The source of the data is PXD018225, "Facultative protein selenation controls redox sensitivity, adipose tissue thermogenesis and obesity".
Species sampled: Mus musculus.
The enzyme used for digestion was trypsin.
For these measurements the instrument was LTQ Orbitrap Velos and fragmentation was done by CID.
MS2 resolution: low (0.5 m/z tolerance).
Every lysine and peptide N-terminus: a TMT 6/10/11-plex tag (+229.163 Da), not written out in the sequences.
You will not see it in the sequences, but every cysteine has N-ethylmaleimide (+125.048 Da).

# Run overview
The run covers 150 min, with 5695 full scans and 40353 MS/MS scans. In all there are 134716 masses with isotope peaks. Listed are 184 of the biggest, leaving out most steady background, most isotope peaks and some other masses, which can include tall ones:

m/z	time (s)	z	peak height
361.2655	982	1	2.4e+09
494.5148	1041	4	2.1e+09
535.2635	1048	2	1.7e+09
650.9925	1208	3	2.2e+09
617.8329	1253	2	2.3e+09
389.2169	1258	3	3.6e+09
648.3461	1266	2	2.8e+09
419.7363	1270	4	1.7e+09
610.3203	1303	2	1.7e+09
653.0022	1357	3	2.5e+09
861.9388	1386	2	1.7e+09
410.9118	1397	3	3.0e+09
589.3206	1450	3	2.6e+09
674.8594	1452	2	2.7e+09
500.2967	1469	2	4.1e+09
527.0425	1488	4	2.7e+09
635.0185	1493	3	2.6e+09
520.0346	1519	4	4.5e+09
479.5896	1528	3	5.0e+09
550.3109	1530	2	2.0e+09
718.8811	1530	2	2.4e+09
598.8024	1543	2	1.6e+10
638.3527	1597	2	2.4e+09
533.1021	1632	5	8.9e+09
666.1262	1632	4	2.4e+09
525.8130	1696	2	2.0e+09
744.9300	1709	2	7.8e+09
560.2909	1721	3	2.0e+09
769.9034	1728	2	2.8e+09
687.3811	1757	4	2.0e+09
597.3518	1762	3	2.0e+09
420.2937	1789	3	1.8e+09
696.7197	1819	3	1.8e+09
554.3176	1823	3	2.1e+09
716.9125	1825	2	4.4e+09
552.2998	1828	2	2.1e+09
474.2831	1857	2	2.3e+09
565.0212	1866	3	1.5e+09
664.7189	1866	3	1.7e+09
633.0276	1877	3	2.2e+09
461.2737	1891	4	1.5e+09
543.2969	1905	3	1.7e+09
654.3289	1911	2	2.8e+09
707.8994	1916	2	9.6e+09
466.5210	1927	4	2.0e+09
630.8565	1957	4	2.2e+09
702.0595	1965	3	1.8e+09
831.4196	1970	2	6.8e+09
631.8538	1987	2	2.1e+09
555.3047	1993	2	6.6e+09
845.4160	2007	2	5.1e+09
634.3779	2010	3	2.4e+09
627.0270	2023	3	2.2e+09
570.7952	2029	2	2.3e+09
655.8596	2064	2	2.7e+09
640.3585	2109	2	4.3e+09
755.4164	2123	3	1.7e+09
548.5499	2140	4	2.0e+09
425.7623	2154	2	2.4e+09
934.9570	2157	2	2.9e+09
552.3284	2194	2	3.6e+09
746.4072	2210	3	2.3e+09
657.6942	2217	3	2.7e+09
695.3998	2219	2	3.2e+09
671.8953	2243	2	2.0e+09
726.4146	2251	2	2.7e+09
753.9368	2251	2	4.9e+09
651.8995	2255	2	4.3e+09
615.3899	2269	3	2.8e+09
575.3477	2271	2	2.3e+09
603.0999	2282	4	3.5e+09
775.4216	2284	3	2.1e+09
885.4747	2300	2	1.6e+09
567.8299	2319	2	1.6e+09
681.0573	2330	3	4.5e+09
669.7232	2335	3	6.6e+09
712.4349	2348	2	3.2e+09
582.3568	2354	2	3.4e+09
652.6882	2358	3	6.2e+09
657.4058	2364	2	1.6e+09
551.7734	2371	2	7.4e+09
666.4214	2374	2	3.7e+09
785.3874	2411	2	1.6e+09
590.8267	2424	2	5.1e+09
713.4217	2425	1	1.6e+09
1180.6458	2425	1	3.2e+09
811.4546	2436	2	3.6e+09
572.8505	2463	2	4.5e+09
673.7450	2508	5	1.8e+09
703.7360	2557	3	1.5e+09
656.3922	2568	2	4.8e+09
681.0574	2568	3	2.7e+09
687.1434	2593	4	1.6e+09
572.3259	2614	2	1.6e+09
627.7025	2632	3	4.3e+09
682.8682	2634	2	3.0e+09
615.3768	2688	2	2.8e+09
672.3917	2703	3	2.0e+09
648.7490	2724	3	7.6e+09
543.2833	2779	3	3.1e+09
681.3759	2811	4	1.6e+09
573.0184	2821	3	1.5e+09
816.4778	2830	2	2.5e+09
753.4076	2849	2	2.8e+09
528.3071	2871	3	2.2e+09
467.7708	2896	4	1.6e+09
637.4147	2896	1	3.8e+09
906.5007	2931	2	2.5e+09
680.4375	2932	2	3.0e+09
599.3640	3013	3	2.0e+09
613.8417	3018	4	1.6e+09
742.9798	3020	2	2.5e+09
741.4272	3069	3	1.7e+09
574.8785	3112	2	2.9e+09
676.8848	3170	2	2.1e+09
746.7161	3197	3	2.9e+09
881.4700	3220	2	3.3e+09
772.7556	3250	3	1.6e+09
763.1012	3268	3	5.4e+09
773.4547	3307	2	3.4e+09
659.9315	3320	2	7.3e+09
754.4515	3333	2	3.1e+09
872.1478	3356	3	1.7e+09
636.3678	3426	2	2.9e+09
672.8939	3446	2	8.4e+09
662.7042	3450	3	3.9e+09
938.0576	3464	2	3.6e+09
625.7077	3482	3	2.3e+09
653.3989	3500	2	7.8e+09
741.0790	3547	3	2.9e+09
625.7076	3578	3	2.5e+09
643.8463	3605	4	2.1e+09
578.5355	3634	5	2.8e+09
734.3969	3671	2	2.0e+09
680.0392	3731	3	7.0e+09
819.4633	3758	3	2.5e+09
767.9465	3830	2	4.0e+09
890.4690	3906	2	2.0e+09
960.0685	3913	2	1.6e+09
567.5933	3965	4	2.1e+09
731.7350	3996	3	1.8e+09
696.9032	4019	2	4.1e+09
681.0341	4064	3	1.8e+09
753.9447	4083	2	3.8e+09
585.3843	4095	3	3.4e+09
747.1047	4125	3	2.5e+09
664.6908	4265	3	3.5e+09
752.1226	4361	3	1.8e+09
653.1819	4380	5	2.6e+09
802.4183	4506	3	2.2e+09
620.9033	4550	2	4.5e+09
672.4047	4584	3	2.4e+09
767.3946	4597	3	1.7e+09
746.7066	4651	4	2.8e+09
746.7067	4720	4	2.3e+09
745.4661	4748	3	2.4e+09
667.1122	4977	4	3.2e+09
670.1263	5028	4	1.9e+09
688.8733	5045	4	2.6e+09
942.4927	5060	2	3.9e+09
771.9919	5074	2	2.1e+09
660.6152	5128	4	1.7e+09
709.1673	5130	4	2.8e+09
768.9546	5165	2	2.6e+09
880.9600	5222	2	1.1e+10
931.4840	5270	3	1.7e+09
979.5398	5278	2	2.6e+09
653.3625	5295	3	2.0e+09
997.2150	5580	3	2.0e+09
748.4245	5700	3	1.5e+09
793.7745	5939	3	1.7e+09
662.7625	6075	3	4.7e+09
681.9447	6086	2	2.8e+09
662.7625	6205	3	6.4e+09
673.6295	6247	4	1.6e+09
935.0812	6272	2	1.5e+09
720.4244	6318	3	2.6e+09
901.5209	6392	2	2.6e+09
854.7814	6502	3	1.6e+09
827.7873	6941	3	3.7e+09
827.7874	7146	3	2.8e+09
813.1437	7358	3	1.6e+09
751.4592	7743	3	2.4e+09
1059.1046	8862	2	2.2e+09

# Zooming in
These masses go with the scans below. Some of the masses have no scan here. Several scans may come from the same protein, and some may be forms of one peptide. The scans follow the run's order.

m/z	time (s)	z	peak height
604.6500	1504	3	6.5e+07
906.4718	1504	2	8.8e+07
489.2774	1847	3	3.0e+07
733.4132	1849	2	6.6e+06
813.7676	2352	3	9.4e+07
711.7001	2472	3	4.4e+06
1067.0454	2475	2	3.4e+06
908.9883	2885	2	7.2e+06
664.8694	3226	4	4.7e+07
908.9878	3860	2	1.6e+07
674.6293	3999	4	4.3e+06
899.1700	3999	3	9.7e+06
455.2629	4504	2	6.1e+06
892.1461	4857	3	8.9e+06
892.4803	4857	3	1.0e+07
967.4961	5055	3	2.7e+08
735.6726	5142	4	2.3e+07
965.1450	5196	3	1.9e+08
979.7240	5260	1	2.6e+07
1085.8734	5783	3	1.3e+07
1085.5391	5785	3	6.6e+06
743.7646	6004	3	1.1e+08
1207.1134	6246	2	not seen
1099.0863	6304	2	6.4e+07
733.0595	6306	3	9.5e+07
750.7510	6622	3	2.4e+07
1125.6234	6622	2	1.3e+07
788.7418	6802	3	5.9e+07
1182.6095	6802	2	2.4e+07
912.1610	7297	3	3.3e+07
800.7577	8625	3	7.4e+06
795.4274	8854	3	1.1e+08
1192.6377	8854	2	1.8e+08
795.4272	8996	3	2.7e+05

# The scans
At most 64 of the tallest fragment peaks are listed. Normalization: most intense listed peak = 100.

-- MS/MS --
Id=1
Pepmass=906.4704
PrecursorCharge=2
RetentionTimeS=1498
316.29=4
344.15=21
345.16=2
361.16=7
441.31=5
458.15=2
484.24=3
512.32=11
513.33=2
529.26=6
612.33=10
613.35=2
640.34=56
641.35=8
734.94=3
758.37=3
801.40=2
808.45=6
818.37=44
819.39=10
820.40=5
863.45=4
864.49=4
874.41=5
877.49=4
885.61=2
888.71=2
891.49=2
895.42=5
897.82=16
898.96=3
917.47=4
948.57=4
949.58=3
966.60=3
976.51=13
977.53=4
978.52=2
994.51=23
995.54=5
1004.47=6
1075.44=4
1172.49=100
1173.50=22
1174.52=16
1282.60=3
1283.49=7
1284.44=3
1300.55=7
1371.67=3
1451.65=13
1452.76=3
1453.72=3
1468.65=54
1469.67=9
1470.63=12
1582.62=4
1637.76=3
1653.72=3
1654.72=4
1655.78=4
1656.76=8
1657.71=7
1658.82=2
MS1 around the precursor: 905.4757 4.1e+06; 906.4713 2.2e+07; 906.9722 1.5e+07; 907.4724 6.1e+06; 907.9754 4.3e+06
Possible sequences: {"NPAQPASVPGGMDVSR": "firm, 99%"}
From: Glutamyl-tRNA(Gln) amidotransferase subunit A, mitochondrial (Qrsl1, Q9CZN8)
Identified fragments: 316.29: a1, 344.15: b1, 361.16: y3, 441.31: b2, 458.15: y4-18, 484.24: a3, 512.32: b3, 513.33: b3 iso1, 612.33: a4, 640.34: b4, 641.35: b4 iso1, 734.94: y15^2+, 801.40: y8-17, 808.45: b6, 818.37: y8, 819.39: y8 iso1, 877.49: b7-18, 895.42: b7, 917.47: y9, 966.60: a8, 976.51: b8-18, 994.51: b8, 995.54: b8 iso1, 1004.47: y10, 1075.44: y11, 1172.49: y12, 1173.50: y12 iso1, 1282.60: y13-18, 1283.49: y13-17, 1284.44: y13-17 iso1, 1300.55: y13, 1371.67: y14, 1451.65: b13, 1452.76: b13 iso1, 1468.65: y15, 1469.67: y15 iso1, 1637.76: b15

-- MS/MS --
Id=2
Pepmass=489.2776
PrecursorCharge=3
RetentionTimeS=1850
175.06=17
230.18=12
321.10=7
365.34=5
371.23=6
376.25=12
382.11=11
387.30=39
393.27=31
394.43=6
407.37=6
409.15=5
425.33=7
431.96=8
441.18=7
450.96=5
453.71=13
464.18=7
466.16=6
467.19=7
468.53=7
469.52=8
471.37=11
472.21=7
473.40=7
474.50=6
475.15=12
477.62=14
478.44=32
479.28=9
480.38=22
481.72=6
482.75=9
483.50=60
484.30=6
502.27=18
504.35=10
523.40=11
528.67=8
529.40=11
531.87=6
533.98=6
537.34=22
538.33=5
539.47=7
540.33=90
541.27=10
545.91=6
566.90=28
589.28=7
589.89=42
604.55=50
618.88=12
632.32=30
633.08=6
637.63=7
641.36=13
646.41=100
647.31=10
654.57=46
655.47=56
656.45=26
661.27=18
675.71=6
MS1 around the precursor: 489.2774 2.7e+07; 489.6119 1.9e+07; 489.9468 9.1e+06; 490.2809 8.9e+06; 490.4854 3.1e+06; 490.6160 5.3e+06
Possible sequences: {"YPNGFRDVLR": "firm, 99%"}
From: Mitochondrial carnitine/acylcarnitine carrier protein (Slc25a20, Q9Z2Z6)
Identified fragments: 175.06: y1, 365.34: a1, 387.30: y3, 393.27: b1, 394.43: b1 iso1, 431.96: y7^2+, 482.75: b6^2+, 483.50: precursor-18^3+, 502.27: y4, 537.34: y9^2+, 540.33: b7^2+, 589.89: b8^2+, 641.36: y5-17, 646.41: b9^2+, 661.27: b4

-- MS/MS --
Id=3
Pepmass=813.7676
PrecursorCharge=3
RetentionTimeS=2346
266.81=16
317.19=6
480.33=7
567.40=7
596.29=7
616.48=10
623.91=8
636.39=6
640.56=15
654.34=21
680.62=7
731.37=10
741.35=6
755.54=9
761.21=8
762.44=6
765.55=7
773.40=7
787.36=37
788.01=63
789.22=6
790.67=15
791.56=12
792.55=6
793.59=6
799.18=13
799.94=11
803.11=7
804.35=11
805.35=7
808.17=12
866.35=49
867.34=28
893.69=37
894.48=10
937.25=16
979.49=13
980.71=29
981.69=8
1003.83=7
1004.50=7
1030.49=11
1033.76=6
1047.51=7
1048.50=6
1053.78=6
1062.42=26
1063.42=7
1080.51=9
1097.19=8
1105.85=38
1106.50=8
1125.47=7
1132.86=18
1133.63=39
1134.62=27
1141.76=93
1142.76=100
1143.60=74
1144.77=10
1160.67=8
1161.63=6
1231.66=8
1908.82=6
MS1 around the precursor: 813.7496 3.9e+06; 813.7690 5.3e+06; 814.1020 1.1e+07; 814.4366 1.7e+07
Possible sequences: {"SYSSPDITQALQEEEKR": "firm, 99%"}
From: Ubiquitin carboxyl-terminal hydrolase 8 (Usp8, Q80U87)
Identified fragments: 266.81: y2^2+, 317.19: b1, 480.33: b2, 567.40: b3, 616.48: y8^2+, 636.39: b4-18, 640.56: b10^2+, 654.34: b4, 680.62: y9^2+, 731.37: y10^2+, 761.21: b12^2+, 773.40: y4-17, 787.36: y11^2+, 790.67: y4, 808.17: precursor-18^3+, 866.35: b6, 867.34: b6 iso1, 893.69: y13^2+, 937.25: y14^2+, 979.49: b7, 980.71: y15^2+, 1030.49: y6-17, 1047.51: y6, 1062.42: y16^2+ or b8-18, 1080.51: b8, 1132.86: b16^2+, 1160.67: y7, 1161.63: y7 iso1, 1231.66: y8

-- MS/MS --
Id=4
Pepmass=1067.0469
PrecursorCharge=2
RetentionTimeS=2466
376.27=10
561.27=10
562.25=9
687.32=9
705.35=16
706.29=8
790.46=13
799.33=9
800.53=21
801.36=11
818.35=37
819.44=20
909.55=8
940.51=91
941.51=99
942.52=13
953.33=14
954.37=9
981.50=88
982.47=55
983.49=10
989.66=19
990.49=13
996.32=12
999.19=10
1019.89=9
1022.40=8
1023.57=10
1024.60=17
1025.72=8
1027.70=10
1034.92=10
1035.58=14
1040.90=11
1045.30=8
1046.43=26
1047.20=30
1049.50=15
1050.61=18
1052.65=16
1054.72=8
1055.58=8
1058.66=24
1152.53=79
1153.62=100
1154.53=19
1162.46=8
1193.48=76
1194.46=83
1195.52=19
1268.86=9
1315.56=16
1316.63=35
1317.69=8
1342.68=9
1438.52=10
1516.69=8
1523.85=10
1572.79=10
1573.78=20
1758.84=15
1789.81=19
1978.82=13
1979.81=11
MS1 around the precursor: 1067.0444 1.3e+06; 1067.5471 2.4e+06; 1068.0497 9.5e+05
Possible sequences: {"DSEGSLYPDGSSGYLK": "good, 90%"}
From: Hephaestin (Heph, Q9Z0Z4)
Identified fragments: 376.27: y1, 561.27: b3, 687.32: b5-18, 705.35: b5, 706.29: b5 iso1, 790.46: a6, 818.35: b6, 819.44: b6 iso1, 940.51: y7, 953.33: a7, 981.50: b7, 982.47: b7 iso1, 1055.58: y8, 1152.53: y9, 1193.48: b9, 1315.56: y10, 1572.79: y13

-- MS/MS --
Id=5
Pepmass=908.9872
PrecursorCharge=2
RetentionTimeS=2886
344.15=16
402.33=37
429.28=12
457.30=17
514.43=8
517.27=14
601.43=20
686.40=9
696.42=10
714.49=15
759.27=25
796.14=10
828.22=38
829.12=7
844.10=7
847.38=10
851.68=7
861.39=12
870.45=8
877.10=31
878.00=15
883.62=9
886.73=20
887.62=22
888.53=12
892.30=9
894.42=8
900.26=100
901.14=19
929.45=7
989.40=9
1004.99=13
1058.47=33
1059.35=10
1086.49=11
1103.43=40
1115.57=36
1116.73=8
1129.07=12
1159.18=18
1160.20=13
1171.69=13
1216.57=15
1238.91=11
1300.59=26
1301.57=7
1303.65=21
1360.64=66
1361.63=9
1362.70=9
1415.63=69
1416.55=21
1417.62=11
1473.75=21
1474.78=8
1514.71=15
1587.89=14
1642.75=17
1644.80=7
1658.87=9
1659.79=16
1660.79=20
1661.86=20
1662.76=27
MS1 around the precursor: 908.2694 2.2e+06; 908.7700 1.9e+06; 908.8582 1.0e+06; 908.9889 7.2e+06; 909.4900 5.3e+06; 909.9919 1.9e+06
Possible sequences: {"NLGSINTELQ[Deamidated]DVQR": "firm, 99%"}
From: Vesicle-trafficking protein SEC22b (Sec22b, O08547)
Identified fragments: 344.15: b1, 402.33: y3, 429.28: a2, 457.30: b2, 514.43: b3, 517.27: y4, 601.43: b4, 686.40: a5, 696.42: b5-18, 714.49: b5, 759.27: y6, 828.22: b6, 829.12: b6 iso1, 900.26: precursor-18^2+, 929.45: b7, 989.40: y8, 1058.47: b8, 1059.35: b8 iso1, 1086.49: y9-17, 1103.43: y9, 1171.69: b9, 1216.57: y10, 1300.59: b10, 1301.57: b10 iso1, 1303.65: y11, 1360.64: y12, 1361.63: y12 iso1, 1415.63: b11, 1416.55: b11 iso1, 1473.75: y13, 1474.78: y13 iso1, 1514.71: b12, 1642.75: b13

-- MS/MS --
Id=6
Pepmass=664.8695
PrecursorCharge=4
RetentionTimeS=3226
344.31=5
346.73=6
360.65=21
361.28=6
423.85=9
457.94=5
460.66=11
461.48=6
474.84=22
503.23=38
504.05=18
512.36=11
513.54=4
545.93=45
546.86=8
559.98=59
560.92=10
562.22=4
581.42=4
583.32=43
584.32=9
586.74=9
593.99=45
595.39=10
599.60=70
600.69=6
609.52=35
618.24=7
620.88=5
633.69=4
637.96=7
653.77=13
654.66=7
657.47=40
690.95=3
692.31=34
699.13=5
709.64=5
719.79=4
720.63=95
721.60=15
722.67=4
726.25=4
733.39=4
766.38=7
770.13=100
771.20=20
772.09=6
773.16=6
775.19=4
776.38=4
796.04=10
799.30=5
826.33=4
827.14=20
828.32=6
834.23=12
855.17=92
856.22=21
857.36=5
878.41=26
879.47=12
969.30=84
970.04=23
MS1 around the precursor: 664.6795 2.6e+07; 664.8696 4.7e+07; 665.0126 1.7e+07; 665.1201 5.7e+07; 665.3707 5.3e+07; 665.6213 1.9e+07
Possible sequences: {"NPAAHCGIVGFKPSYGLVSR": "firm, 99%"}
From: Glutamyl-tRNA(Gln) amidotransferase subunit A, mitochondrial (Qrsl1, Q9CZN8)
Identified fragments: 360.65: b5^2+, 361.28: y3, 474.84: b6^2+ or y11-18^3+, 503.23: b7^2+, 512.36: b3, 513.54: b3 iso1, 559.98: b8^2+, 583.32: b4, 584.32: b4 iso1, 593.99: b12^3+, 609.52: b9^2+, 637.96: b10^2+, 692.31: y10^2+ or y16^3+, 720.63: y11^2+, 770.13: y12^2+, 855.17: y14^2+, 878.41: y8, 879.47: y8 iso1, 969.30: y15^2+

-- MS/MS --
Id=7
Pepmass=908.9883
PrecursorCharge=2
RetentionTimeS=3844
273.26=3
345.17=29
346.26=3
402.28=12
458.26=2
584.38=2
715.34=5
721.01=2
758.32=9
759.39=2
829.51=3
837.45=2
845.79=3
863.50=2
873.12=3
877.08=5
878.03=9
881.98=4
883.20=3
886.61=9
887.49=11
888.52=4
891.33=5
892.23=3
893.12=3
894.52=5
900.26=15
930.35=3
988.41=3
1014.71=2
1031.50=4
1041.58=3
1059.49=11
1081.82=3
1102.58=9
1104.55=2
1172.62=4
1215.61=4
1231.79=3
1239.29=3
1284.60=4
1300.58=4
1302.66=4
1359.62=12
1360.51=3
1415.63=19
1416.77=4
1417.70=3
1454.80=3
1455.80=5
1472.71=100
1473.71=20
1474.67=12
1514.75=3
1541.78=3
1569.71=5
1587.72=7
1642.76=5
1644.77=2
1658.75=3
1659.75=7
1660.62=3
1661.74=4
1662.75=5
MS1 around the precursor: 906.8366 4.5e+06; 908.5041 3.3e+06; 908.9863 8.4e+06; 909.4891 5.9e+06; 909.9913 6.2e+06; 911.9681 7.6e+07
The same precursor as scan 5, but 16 min later. A modification may sit on another residue here, which would move the fragments between the two sites. The peaks in common include that scan's b10, b11, b12, b13 and y3.
Possible sequences: {"N[Deamidated]LGSINTELQDVQR": "firm, 99%"}
From: Vesicle-trafficking protein SEC22b (Sec22b, O08547)
Identified fragments: 345.17: b1, 402.28: y3, 458.26: b2, 584.38: b4-18, 715.34: b5, 758.32: y6, 759.39: y6 iso1, 829.51: b6, 887.49: y7, 888.52: y7 iso1, 900.26: precursor-18^2+, 930.35: b7, 988.41: y8, 1031.50: a8, 1041.58: b8-18, 1059.49: b8, 1102.58: y9, 1172.62: b9, 1215.61: y10, 1284.60: y11-18, 1300.58: b10, 1302.66: y11, 1359.62: y12, 1360.51: y12 iso1, 1415.63: b11, 1416.77: b11 iso1, 1454.80: y13-18, 1472.71: y13, 1473.71: y13 iso1, 1514.75: b12, 1642.76: b13

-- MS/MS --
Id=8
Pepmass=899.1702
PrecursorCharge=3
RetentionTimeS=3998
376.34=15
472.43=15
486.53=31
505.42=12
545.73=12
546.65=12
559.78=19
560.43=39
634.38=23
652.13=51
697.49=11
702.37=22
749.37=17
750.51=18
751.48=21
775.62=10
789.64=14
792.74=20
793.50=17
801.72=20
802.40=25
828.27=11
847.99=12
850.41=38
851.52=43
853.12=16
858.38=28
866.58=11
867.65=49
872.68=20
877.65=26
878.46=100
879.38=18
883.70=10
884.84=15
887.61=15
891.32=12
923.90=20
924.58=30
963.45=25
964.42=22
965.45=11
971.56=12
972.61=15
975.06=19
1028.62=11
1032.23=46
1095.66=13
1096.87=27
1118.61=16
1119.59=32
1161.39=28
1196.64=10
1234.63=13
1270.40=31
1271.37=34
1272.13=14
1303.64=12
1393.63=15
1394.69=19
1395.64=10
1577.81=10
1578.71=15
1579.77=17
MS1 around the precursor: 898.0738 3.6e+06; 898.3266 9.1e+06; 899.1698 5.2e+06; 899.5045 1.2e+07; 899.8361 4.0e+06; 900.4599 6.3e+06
Possible sequences: {"STKPVFPSPTTMLTDEEK": "firm, 99%"}
From: Ubiquitin carboxyl-terminal hydrolase 8 (Usp8, Q80U87)
Identified fragments: 376.34: y1, 486.53: b5^2+, 505.42: y2, 559.78: b6^2+, 634.38: y3, 652.13: b8^2+, 697.49: y10^2+, 749.37: y4, 775.62: b3, 789.64: y12^2+, 801.72: b11^2+, 850.41: y5, 872.68: b4, 923.90: b13^2+, 963.45: y6, 971.56: b5, 1118.61: b6, 1393.63: y10, 1577.81: y12

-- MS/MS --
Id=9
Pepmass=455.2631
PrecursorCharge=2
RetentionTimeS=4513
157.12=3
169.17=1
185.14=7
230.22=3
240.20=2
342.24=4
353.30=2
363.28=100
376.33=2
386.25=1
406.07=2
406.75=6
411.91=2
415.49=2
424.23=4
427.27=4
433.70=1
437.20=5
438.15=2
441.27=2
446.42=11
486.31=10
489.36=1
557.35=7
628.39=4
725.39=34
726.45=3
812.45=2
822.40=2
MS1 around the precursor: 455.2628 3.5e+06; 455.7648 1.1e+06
Possible sequences: no reliable match

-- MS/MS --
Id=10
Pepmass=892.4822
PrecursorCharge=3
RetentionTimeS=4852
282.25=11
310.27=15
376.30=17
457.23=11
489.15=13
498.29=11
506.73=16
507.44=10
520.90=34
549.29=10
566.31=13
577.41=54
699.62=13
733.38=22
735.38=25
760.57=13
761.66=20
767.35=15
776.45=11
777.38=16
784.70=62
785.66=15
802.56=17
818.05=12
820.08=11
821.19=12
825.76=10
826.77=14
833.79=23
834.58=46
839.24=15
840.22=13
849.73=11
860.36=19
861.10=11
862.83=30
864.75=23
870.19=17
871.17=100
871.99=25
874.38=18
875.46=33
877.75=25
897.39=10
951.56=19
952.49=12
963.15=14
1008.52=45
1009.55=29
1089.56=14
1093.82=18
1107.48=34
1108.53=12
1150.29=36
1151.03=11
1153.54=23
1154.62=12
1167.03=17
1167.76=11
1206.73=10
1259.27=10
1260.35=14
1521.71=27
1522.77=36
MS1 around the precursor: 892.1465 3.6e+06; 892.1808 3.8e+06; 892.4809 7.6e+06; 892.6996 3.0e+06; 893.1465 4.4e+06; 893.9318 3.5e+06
Possible sequences: {"INGAM[Oxidation]N[Deamidated]GHLPFAVVGSMDEIK": "tentative, 50%", "INGAM[Oxidation]NGHLPFAVVGSMDEIK as its M+1 isotope": "speculative, 30%", "IN[Deamidated]GAM[Oxidation]NGHLPFAVVGSMDEIK": "speculative, 10%"}
Deamidation and a 13C precursor both add about 1 Da.
From: Septin-10 (Septin10, Q8C650)
Identified fragments (first sequence): 376.30: y1, 457.23: b2, 489.15: y2, 733.38: y4, 735.38: b12^2+, 761.66: y12^2+, 784.70: b13^2+, 818.05: y13^2+, 834.58: b14^2+, 862.83: b15^2+, 951.56: y6, 952.49: y6 iso1, 963.15: b17-18^2+, 1008.52: y7, 1009.55: y7 iso1, 1089.56: y8-18, 1107.48: y8, 1108.53: y8 iso1, 1150.29: b20^2+, 1167.03: y20^2+, 1206.73: y9, 1521.71: y12

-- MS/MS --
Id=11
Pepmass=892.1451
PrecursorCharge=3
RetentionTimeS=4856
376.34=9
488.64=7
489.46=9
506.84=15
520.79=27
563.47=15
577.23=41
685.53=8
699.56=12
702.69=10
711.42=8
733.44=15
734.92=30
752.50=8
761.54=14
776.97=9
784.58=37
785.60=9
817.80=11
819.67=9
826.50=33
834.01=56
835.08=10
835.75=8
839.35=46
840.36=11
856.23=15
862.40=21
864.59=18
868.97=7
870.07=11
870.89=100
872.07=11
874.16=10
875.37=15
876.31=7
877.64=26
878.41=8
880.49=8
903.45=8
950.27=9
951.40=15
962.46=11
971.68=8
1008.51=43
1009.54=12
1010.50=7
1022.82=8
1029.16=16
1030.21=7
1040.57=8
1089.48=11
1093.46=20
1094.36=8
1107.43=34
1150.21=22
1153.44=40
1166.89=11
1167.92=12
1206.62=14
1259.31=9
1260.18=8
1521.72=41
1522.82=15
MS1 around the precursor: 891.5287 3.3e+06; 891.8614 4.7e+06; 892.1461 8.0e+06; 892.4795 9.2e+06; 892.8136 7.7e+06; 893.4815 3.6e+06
Possible sequences: {"INGAM[Oxidation]NGHLPFAVVGSMDEIK": "firm, 99%"}
From: Septin-10 (Septin10, Q8C650)
Identified fragments: 376.34: y1, 489.46: y2, 520.79: b8^2+, 577.23: b9^2+, 699.56: b11^2+, 733.44: y4, 734.92: b12^2+, 752.50: y12-18^2+, 761.54: y12^2+, 784.58: b13^2+, 817.80: y13^2+, 834.01: b14^2+, 862.40: b15^2+, 864.59: y5, 875.37: a7, 877.64: y14-18^2+, 903.45: b7, 951.40: y6, 962.46: b17-18^2+, 971.68: b17^2+, 1008.51: y7, 1009.54: y7 iso1, 1029.16: b18^2+, 1040.57: b8, 1089.48: y8-18, 1093.46: b19^2+, 1107.43: y8, 1150.21: b20^2+, 1153.44: b9, 1166.89: y20^2+, 1206.62: y9, 1521.72: y12, 1522.82: y12 iso1

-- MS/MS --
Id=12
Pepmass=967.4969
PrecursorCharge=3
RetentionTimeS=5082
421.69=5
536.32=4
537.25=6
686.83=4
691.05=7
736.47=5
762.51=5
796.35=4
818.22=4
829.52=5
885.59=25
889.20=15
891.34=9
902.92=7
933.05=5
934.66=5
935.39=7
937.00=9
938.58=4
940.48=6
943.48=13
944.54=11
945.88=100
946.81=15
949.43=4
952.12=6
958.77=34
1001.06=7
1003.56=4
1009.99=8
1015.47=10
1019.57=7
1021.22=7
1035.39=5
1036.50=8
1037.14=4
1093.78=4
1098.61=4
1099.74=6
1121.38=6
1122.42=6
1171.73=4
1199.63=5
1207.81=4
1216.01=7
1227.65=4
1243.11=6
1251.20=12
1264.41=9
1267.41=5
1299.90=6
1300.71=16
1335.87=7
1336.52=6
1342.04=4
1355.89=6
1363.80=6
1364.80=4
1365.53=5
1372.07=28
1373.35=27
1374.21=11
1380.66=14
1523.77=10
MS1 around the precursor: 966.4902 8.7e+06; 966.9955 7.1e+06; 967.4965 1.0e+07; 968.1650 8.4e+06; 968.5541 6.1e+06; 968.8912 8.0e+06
Possible sequences: {"AVQMGMSSVFFNKGENCIAAGR": "firm, 99%"}
From: Cytosolic 10-formyltetrahydrofolate dehydrogenase (Aldh1l1, Q8R0Y6)
Identified fragments: 686.83: y10^2+, 891.34: y13^2+, 943.48: b13^2+, 958.77: y8, 1003.56: b8-18, 1015.47: y9, 1036.50: b15^2+, 1207.81: b17^2+, 1251.20: y20^2+, 1264.41: b18^2+, 1299.90: b19^2+, 1300.71: y21^2+, 1363.80: b21^2+

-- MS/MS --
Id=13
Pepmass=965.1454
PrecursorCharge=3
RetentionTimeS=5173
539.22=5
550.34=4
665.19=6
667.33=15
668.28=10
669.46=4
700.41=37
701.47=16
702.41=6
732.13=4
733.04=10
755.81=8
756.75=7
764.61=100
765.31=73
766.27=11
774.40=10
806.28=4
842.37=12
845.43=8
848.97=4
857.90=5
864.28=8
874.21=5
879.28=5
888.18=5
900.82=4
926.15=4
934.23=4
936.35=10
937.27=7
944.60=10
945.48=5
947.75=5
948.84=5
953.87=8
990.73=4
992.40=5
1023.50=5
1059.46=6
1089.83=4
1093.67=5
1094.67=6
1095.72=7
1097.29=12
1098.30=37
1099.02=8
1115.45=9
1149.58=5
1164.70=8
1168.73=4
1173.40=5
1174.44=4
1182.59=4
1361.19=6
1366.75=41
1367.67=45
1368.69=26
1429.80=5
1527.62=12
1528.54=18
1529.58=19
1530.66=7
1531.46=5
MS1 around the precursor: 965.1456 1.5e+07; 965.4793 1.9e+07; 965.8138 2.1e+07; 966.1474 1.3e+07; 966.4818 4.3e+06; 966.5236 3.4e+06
Possible sequences: {"LQTQPPSLSGQPPM[Oxidation]YSGTLDCFR": "good, 90%"}
From: Mitochondrial carnitine/acylcarnitine carrier protein (Slc25a20, Q9Z2Z6)
Identified fragments: 550.34: y3, 665.19: y4, 667.33: y10^2+, 700.41: b4, 701.47: b4 iso1, 755.81: y12-17^2+ or y12-18^2+, 764.61: y12^2+, 879.28: y6, 936.35: y7, 937.27: y7 iso1, 1023.50: y8, 1094.67: b8, 1097.29: y19^2+, 1115.45: b19^2+, 1366.75: b11, 1527.62: y12

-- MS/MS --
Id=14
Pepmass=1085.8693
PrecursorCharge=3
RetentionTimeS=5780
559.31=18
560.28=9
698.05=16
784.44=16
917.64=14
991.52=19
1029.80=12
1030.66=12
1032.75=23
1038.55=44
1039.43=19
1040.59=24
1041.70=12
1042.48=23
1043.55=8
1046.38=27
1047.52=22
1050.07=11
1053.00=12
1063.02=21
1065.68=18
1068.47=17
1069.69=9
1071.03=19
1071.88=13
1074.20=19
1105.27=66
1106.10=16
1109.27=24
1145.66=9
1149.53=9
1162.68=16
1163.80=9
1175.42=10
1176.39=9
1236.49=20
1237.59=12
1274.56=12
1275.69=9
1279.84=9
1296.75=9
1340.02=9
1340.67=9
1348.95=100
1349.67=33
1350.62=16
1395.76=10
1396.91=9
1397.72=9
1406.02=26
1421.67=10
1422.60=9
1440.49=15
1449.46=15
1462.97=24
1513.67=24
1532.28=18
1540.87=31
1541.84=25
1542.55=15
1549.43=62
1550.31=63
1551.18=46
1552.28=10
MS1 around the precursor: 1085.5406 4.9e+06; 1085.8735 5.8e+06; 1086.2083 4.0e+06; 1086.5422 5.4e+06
Possible sequences: {"TNN[Deamidated]PQFDEVFYFEVTRPCSYSK": "speculative, 15%", "TNNPQFDEVFYFEVTRPCSYSK as its M+1 isotope": "speculative, 15%", "TN[Deamidated]NPQFDEVFYFEVTRPCSYSK": "speculative, 10%", "TNNPQ[Deamidated]FDEVFYFEVTRPCSYSK": "speculative, 10%", "another sequence or form": "tentative, 50%"}
From: Ras GTPase-activating protein 3 (Rasa3, Q60790), if the peptide is right
Identified fragments (first sequence): 698.05: y9^2+, 917.64: y12^2+, 1038.55: y6, 1039.43: y6 iso1, 1040.59: y14^2+, 1105.27: y15^2+, 1162.68: y16^2+, 1236.49: y17^2+, 1348.95: y19^2+, 1406.02: y20^2+

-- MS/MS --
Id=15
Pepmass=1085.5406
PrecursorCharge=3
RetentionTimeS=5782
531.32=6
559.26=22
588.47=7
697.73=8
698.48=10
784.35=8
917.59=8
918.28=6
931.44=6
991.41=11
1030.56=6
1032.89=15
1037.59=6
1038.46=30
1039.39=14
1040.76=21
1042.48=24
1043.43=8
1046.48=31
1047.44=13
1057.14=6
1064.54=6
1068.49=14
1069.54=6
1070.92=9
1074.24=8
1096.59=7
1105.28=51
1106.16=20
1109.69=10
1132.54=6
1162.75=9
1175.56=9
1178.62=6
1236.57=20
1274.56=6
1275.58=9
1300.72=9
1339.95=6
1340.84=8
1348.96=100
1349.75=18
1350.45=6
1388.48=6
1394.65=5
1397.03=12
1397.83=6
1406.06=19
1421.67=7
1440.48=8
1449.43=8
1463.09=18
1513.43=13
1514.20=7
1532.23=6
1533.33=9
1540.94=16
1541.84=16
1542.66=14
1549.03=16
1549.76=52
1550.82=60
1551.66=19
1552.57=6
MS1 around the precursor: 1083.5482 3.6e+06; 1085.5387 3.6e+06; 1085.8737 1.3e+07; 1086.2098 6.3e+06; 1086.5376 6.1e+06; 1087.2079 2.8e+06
Possible sequences: {"TNNPQFDEVFYFEVTRPCSYSK": "firm, 99%"}
From: Ras GTPase-activating protein 3 (Rasa3, Q60790)
Identified fragments: 531.32: a3, 559.26: b3, 784.35: b5, 917.59: y12^2+, 931.44: b6, 991.41: y13^2+, 1038.46: y6, 1039.39: y6 iso1, 1040.76: y14^2+, 1046.48: b7, 1047.44: b7 iso1, 1105.28: y15^2+, 1162.75: y16^2+, 1175.56: b8, 1236.57: y17^2+, 1274.56: b9, 1348.96: y19^2+, 1394.65: y9, 1406.06: y20^2+, 1421.67: b10, 1440.48: b21^2+, 1463.09: y21^2+

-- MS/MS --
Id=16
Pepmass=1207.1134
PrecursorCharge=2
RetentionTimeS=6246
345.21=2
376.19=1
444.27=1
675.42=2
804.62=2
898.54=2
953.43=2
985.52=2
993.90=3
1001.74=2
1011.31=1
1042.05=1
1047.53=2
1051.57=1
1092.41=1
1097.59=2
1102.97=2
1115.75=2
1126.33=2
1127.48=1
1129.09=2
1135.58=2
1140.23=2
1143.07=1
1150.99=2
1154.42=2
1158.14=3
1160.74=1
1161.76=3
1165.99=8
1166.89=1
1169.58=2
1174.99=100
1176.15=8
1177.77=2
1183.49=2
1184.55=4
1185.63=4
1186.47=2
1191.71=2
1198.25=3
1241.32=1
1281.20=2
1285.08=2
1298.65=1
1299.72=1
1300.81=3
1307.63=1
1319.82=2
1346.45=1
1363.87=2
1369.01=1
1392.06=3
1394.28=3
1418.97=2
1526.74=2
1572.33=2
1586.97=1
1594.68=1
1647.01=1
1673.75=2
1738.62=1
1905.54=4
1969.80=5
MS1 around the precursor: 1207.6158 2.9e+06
Possible sequences: {"DVPASGM[Oxidation]YFMTYEWLK as its M+1 isotope": "speculative, 35%", "DVPASGMYFM[Oxidation]TYEWLK as its M+1 isotope": "speculative, 10%", "another sequence or form": "tentative, 55%"}
Positional isomers that this scan does not fully resolve.
From: Mitochondrial carnitine/acylcarnitine carrier protein (Slc25a20, Q9Z2Z6), if the peptide is right
Identified fragments (first sequence): 675.42: y3

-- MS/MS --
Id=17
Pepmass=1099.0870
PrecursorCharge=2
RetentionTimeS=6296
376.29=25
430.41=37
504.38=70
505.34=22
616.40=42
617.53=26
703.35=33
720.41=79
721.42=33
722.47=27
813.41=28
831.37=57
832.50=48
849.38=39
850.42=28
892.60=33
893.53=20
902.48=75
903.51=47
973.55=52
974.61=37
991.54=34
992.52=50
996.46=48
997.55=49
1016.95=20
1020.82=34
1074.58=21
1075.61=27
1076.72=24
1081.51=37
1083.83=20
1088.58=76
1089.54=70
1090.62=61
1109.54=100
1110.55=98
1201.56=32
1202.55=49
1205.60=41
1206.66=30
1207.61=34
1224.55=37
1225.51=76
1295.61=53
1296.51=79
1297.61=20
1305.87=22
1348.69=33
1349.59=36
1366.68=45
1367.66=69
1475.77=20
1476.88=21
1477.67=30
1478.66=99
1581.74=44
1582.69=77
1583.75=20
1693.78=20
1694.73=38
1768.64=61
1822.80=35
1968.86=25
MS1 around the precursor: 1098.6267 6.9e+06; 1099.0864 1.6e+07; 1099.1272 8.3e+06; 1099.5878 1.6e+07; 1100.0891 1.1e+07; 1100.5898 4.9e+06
Possible sequences: {"SLWSQAADLFESEGAK": "firm, 99%"}
From: Glutamyl-tRNA(Gln) amidotransferase subunit A, mitochondrial (Qrsl1, Q9CZN8)
Identified fragments: 376.29: y1, 430.41: b2, 504.38: y3, 505.34: y3 iso1, 616.40: b3, 703.35: b4, 720.41: y5, 721.42: y5 iso1, 813.41: b5-18, 831.37: b5, 849.38: y6, 902.48: b6, 903.51: b6 iso1, 973.55: b7, 974.61: b7 iso1, 996.46: y7, 1088.58: b8, 1109.54: y8, 1201.56: b9, 1224.55: y9, 1295.61: y10, 1348.69: b10, 1366.68: y11, 1477.67: b11, 1581.74: y13, 1693.78: b13

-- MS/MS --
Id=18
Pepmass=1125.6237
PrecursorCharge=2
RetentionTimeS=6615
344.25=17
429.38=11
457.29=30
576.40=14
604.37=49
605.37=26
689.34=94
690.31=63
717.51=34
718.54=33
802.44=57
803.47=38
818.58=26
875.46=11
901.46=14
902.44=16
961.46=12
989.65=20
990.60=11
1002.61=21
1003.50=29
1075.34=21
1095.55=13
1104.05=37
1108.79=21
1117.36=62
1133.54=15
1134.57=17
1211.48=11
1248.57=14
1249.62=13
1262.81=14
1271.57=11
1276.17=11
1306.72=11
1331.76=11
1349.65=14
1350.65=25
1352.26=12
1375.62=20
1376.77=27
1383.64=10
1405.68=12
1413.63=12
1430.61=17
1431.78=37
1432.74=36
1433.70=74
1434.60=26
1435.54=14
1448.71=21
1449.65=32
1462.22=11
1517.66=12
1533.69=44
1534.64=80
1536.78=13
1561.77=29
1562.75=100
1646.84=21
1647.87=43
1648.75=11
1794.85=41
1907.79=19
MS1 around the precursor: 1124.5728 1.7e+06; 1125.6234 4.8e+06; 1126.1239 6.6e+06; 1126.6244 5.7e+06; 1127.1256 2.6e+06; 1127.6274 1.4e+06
Possible sequences: {"NLFLTGNQMTVLPAGAFAR": "firm, 99%"}
From: Trophoblast glycoprotein (Tpbg, Q9Z0L0)
Identified fragments: 344.25: b1, 429.38: a2, 457.29: b2, 576.40: a3, 604.37: b3, 605.37: b3 iso1, 689.34: y7, 717.51: b4, 802.44: y8, 803.47: y8 iso1, 818.58: b5, 875.46: b6, 901.46: y9, 961.46: a7, 989.65: b7, 990.60: b7 iso1, 1002.61: y10, 1133.54: y11, 1248.57: b9, 1249.62: b9 iso1, 1331.76: b10-18, 1349.65: b10, 1375.62: y13, 1431.78: b11-17, 1432.74: y14, 1448.71: b11, 1533.69: y15, 1561.77: b12, 1646.84: y16

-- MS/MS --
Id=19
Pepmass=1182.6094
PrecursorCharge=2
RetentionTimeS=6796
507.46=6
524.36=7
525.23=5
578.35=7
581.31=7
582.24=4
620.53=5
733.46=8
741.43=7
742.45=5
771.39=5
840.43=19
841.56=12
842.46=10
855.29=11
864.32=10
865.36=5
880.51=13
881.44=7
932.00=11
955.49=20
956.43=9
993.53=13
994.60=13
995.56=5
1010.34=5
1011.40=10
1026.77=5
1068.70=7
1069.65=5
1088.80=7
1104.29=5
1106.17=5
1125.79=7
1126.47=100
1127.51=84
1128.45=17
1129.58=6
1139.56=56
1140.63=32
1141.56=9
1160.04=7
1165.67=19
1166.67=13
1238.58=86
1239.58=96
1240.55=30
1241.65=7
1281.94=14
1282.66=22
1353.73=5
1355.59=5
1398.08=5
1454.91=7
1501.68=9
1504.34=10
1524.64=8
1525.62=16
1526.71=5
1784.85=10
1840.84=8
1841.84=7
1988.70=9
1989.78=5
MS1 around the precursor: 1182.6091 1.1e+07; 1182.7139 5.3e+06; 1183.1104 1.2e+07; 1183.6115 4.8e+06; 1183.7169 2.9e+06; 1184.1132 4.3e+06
Possible sequences: {"FFGPGEFDPSVDVYAMK": "firm, 99%"}
From: Phosphatidylinositol 5-phosphate 4-kinase type-2 beta (Pip4k2b, Q80XI4)
Identified fragments: 524.36: b2, 578.35: y3, 581.31: b3, 741.43: y4, 840.43: y5, 841.56: y5 iso1, 864.32: b6, 865.36: b6 iso1, 955.49: y6, 956.43: y6 iso1, 993.53: b7-18, 994.60: y16^2+, 1011.40: b7, 1126.47: b8, 1127.51: b8 iso1, 1141.56: y8, 1238.58: y9, 1282.66: a10, 1353.73: y10, 1524.64: b12, 1840.84: y15, 1841.84: y15 iso1

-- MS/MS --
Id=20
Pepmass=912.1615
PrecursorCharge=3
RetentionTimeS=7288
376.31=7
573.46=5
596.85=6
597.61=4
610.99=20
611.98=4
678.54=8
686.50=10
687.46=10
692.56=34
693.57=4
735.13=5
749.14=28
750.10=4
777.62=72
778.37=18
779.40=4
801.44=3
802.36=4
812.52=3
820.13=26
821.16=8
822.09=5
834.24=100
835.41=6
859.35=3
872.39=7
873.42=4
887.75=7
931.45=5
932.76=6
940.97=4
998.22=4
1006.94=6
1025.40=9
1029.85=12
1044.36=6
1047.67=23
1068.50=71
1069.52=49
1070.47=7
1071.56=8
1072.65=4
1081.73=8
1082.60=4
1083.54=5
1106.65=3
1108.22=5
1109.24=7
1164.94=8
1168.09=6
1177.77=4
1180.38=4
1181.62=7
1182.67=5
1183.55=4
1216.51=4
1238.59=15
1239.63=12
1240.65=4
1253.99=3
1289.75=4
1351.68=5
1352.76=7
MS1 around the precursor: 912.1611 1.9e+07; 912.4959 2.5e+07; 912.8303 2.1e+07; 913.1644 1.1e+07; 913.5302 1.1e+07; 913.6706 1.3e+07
Possible sequences: {"VMLPGQCHYLGLPVADYFK": "firm, 99%"}
From: ERI1 exoribonuclease 3 (Eri3, Q8C460)
Identified fragments: 376.31: y1, 573.46: b3, 610.99: b8^2+ or y9-18^2+, 686.50: y3, 692.56: b9^2+, 749.14: b10^2+ or y11-18^2+, 777.62: b11^2+, 801.44: y4, 834.24: b12^2+, 872.39: y5, 873.42: y5 iso1, 1025.40: b16^2+, 1068.50: y7, 1069.52: y7 iso1, 1081.73: y16^2+, 1083.54: b7, 1106.65: b17^2+, 1181.62: y8, 1182.67: y8 iso1, 1238.59: y9, 1239.63: y9 iso1, 1351.68: y10

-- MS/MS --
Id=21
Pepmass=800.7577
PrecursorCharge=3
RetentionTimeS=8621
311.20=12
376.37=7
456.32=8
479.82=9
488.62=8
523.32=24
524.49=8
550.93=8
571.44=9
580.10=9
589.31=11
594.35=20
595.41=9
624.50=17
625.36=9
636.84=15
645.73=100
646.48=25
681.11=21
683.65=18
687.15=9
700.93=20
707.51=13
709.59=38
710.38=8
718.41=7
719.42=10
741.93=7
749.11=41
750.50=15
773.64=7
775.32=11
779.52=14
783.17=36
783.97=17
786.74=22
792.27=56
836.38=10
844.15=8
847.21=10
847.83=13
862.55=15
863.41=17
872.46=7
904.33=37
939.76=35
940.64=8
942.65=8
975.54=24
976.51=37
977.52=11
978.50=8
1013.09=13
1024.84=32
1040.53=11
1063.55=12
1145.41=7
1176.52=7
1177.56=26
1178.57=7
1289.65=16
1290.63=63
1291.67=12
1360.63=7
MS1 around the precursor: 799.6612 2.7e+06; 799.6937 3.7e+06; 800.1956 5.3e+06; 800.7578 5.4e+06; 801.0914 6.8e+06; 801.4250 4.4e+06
Possible sequences: {"AFPANAACFLGFEIAM[Oxidation]K": "firm, 99%"}
From: Mitochondrial carnitine/acylcarnitine carrier protein (Slc25a20, Q9Z2Z6)
Identified fragments: 376.37: y1, 523.32: y2, 524.49: y2 iso1, 550.93: b8^2+, 594.35: y3, 595.41: y3 iso1, 624.50: b9^2+, 681.11: b10^2+, 707.51: y4, 709.59: b11^2+, 783.17: b12^2+, 836.38: y5, 847.83: b13^2+, 872.46: b7, 904.33: b14^2+, 939.76: b15^2+, 1013.09: b16^2+, 1040.53: y7, 1360.63: b10

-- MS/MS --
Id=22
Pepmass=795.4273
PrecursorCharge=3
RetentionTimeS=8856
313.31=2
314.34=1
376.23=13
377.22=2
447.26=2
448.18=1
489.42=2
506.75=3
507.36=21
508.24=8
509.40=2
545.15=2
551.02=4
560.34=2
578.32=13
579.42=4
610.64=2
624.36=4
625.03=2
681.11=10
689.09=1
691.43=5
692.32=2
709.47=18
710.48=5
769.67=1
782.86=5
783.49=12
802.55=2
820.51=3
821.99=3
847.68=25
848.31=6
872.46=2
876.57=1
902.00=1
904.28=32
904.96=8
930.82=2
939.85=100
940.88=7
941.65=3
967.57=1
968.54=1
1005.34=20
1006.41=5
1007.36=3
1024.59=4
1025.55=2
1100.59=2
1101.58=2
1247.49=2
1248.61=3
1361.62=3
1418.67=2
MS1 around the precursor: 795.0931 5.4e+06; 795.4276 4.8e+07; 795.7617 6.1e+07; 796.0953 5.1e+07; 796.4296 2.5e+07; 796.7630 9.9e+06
Against scan 21, this peptide measures about 15.99 Da lighter. The peaks in common include that scan's b9^2+, b10^2+, b11^2+, b12^2+, b13^2+, b14^2+, b15^2+ and y1. Moved by the same mass, divided by the ion's charge: scan 21's b16^2+ to 1005.34, y2 to 507.36, y3 to 578.32, y4 to 691.43, y5 to 820.51.
Possible sequences: {"AFPANAACFLGFEIAMK": "firm, 99%"}
From: Mitochondrial carnitine/acylcarnitine carrier protein (Slc25a20, Q9Z2Z6)
Identified fragments: 376.23: y1, 377.22: y1 iso1, 507.36: y2, 508.24: y2 iso1, 551.02: b8^2+, 578.32: y3, 579.42: y3 iso1, 624.36: b9^2+, 681.11: b10^2+, 691.43: y4, 692.32: y4 iso1, 709.47: b11^2+, 782.86: b12^2+, 820.51: y5, 847.68: b13^2+, 872.46: b7, 904.28: b14^2+, 939.85: b15^2+, 967.57: y6, 1005.34: b16^2+, 1024.59: y7, 1025.55: y7 iso1, 1100.59: b8, 1247.49: b9

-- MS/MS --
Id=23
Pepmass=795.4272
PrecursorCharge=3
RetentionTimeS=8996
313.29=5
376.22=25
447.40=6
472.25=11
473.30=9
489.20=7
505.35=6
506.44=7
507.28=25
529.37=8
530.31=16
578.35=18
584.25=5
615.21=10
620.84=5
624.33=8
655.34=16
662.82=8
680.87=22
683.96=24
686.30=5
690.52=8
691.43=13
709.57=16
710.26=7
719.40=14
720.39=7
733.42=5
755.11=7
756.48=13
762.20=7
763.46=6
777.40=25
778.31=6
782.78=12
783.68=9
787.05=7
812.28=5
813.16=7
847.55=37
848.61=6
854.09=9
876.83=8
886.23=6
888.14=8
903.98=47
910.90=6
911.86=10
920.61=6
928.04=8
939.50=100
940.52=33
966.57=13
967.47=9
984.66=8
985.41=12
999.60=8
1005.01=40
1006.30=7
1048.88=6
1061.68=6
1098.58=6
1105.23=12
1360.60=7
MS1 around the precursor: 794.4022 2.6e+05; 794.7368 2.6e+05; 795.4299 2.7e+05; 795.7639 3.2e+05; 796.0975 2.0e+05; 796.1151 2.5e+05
Same precursor as scan 22, but 2 min later. The peaks in common include that scan's b14^2+, b15^2+, b16^2+, y1, y2, y3, y4 and y6.
Possible sequences: {"AFPANAACFLGFEIAMK": "good, 90%"}
From: Mitochondrial carnitine/acylcarnitine carrier protein (Slc25a20, Q9Z2Z6)
Identified fragments: 376.22: y1, 489.20: y2-18, 507.28: y2, 578.35: y3, 615.21: b9-18^2+, 624.33: b9^2+, 680.87: b10^2+, 691.43: y4, 709.57: b11^2+, 782.78: b12^2+, 847.55: b13^2+, 903.98: b14^2+, 920.61: y14^2+, 939.50: b15^2+, 967.47: y6, 1005.01: b16^2+, 1360.60: b10

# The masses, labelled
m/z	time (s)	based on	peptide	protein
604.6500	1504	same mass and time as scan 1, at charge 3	NPAQPASVPGGMDVSR	Qrsl1
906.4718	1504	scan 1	NPAQPASVPGGMDVSR	Qrsl1
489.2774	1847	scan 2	YPNGFRDVLR	Slc25a20
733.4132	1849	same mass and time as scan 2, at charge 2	YPNGFRDVLR	Slc25a20
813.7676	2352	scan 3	SYSSPDITQALQEEEKR	Usp8
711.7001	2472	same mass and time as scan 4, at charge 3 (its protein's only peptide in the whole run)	DSEGSLYPDGSSGYLK	Heph (rests on one peptide)
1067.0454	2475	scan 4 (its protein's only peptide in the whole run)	DSEGSLYPDGSSGYLK	Heph (rests on one peptide)
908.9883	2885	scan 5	NLGSINTELQ[Deamidated]DVQR	Sec22b
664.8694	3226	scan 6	NPAAHCGIVGFKPSYGLVSR	Qrsl1
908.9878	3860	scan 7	N[Deamidated]LGSINTELQDVQR	Sec22b
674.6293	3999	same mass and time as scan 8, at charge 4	STKPVFPSPTTMLTDEEK	Usp8
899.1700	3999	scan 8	STKPVFPSPTTMLTDEEK	Usp8
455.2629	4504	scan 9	unknown	-
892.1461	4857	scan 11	INGAM[Oxidation]NGHLPFAVVGSMDEIK	Septin10
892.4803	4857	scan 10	INGAM[Oxidation]N[Deamidated]GHLPFAVVGSMDEIK (uncertain)	Septin10
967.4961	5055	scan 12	AVQMGMSSVFFNKGENCIAAGR	Aldh1l1
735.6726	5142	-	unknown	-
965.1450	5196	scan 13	LQTQPPSLSGQPPM[Oxidation]YSGTLDCFR	Slc25a20
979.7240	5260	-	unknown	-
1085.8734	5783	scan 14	TNN[Deamidated]PQFDEVFYFEVTRPCSYSK (only a guess)	Rasa3, if the peptide is right
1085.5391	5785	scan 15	TNNPQFDEVFYFEVTRPCSYSK	Rasa3
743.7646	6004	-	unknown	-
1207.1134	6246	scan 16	DVPASGM[Oxidation]YFMTYEWLK as its M+1 isotope (only a guess)	Slc25a20, if the peptide is right
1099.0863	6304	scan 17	SLWSQAADLFESEGAK	Qrsl1
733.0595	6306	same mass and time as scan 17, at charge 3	SLWSQAADLFESEGAK	Qrsl1
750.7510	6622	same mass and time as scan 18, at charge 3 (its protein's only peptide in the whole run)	NLFLTGNQMTVLPAGAFAR	Tpbg (rests on one peptide)
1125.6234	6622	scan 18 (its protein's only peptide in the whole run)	NLFLTGNQMTVLPAGAFAR	Tpbg (rests on one peptide)
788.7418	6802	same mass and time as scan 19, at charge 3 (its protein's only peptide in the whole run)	FFGPGEFDPSVDVYAMK	Pip4k2b (rests on one peptide)
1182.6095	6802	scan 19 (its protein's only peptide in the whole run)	FFGPGEFDPSVDVYAMK	Pip4k2b (rests on one peptide)
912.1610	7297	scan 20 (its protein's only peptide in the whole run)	VMLPGQCHYLGLPVADYFK	Eri3 (rests on one peptide)
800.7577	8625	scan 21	AFPANAACFLGFEIAM[Oxidation]K	Slc25a20
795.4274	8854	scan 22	AFPANAACFLGFEIAMK	Slc25a20
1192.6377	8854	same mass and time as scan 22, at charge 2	AFPANAACFLGFEIAMK	Slc25a20
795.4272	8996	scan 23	AFPANAACFLGFEIAMK	Slc25a20

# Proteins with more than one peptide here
- Scans 1, 6 and 17: 3 peptides of Glutamyl-tRNA(Gln) amidotransferase subunit A, mitochondrial (Qrsl1, Q9CZN8). These scans cover residues 195-214, 257-272 and 292-307 of its 525 residues.
- Scans 2, 13, 21, 22 and 23: 3 peptides of Mitochondrial carnitine/acylcarnitine carrier protein (Slc25a20, Q9Z2Z6). These scans cover residues 38-60, 245-254 and 276-292 of its 301 residues. Scan 16 may belong here too.
- Scans 3 and 8: 2 peptides of Ubiquitin carboxyl-terminal hydrolase 8 (Usp8, Q80U87). These scans cover residues 439-456 and 678-694 of its 1080 residues.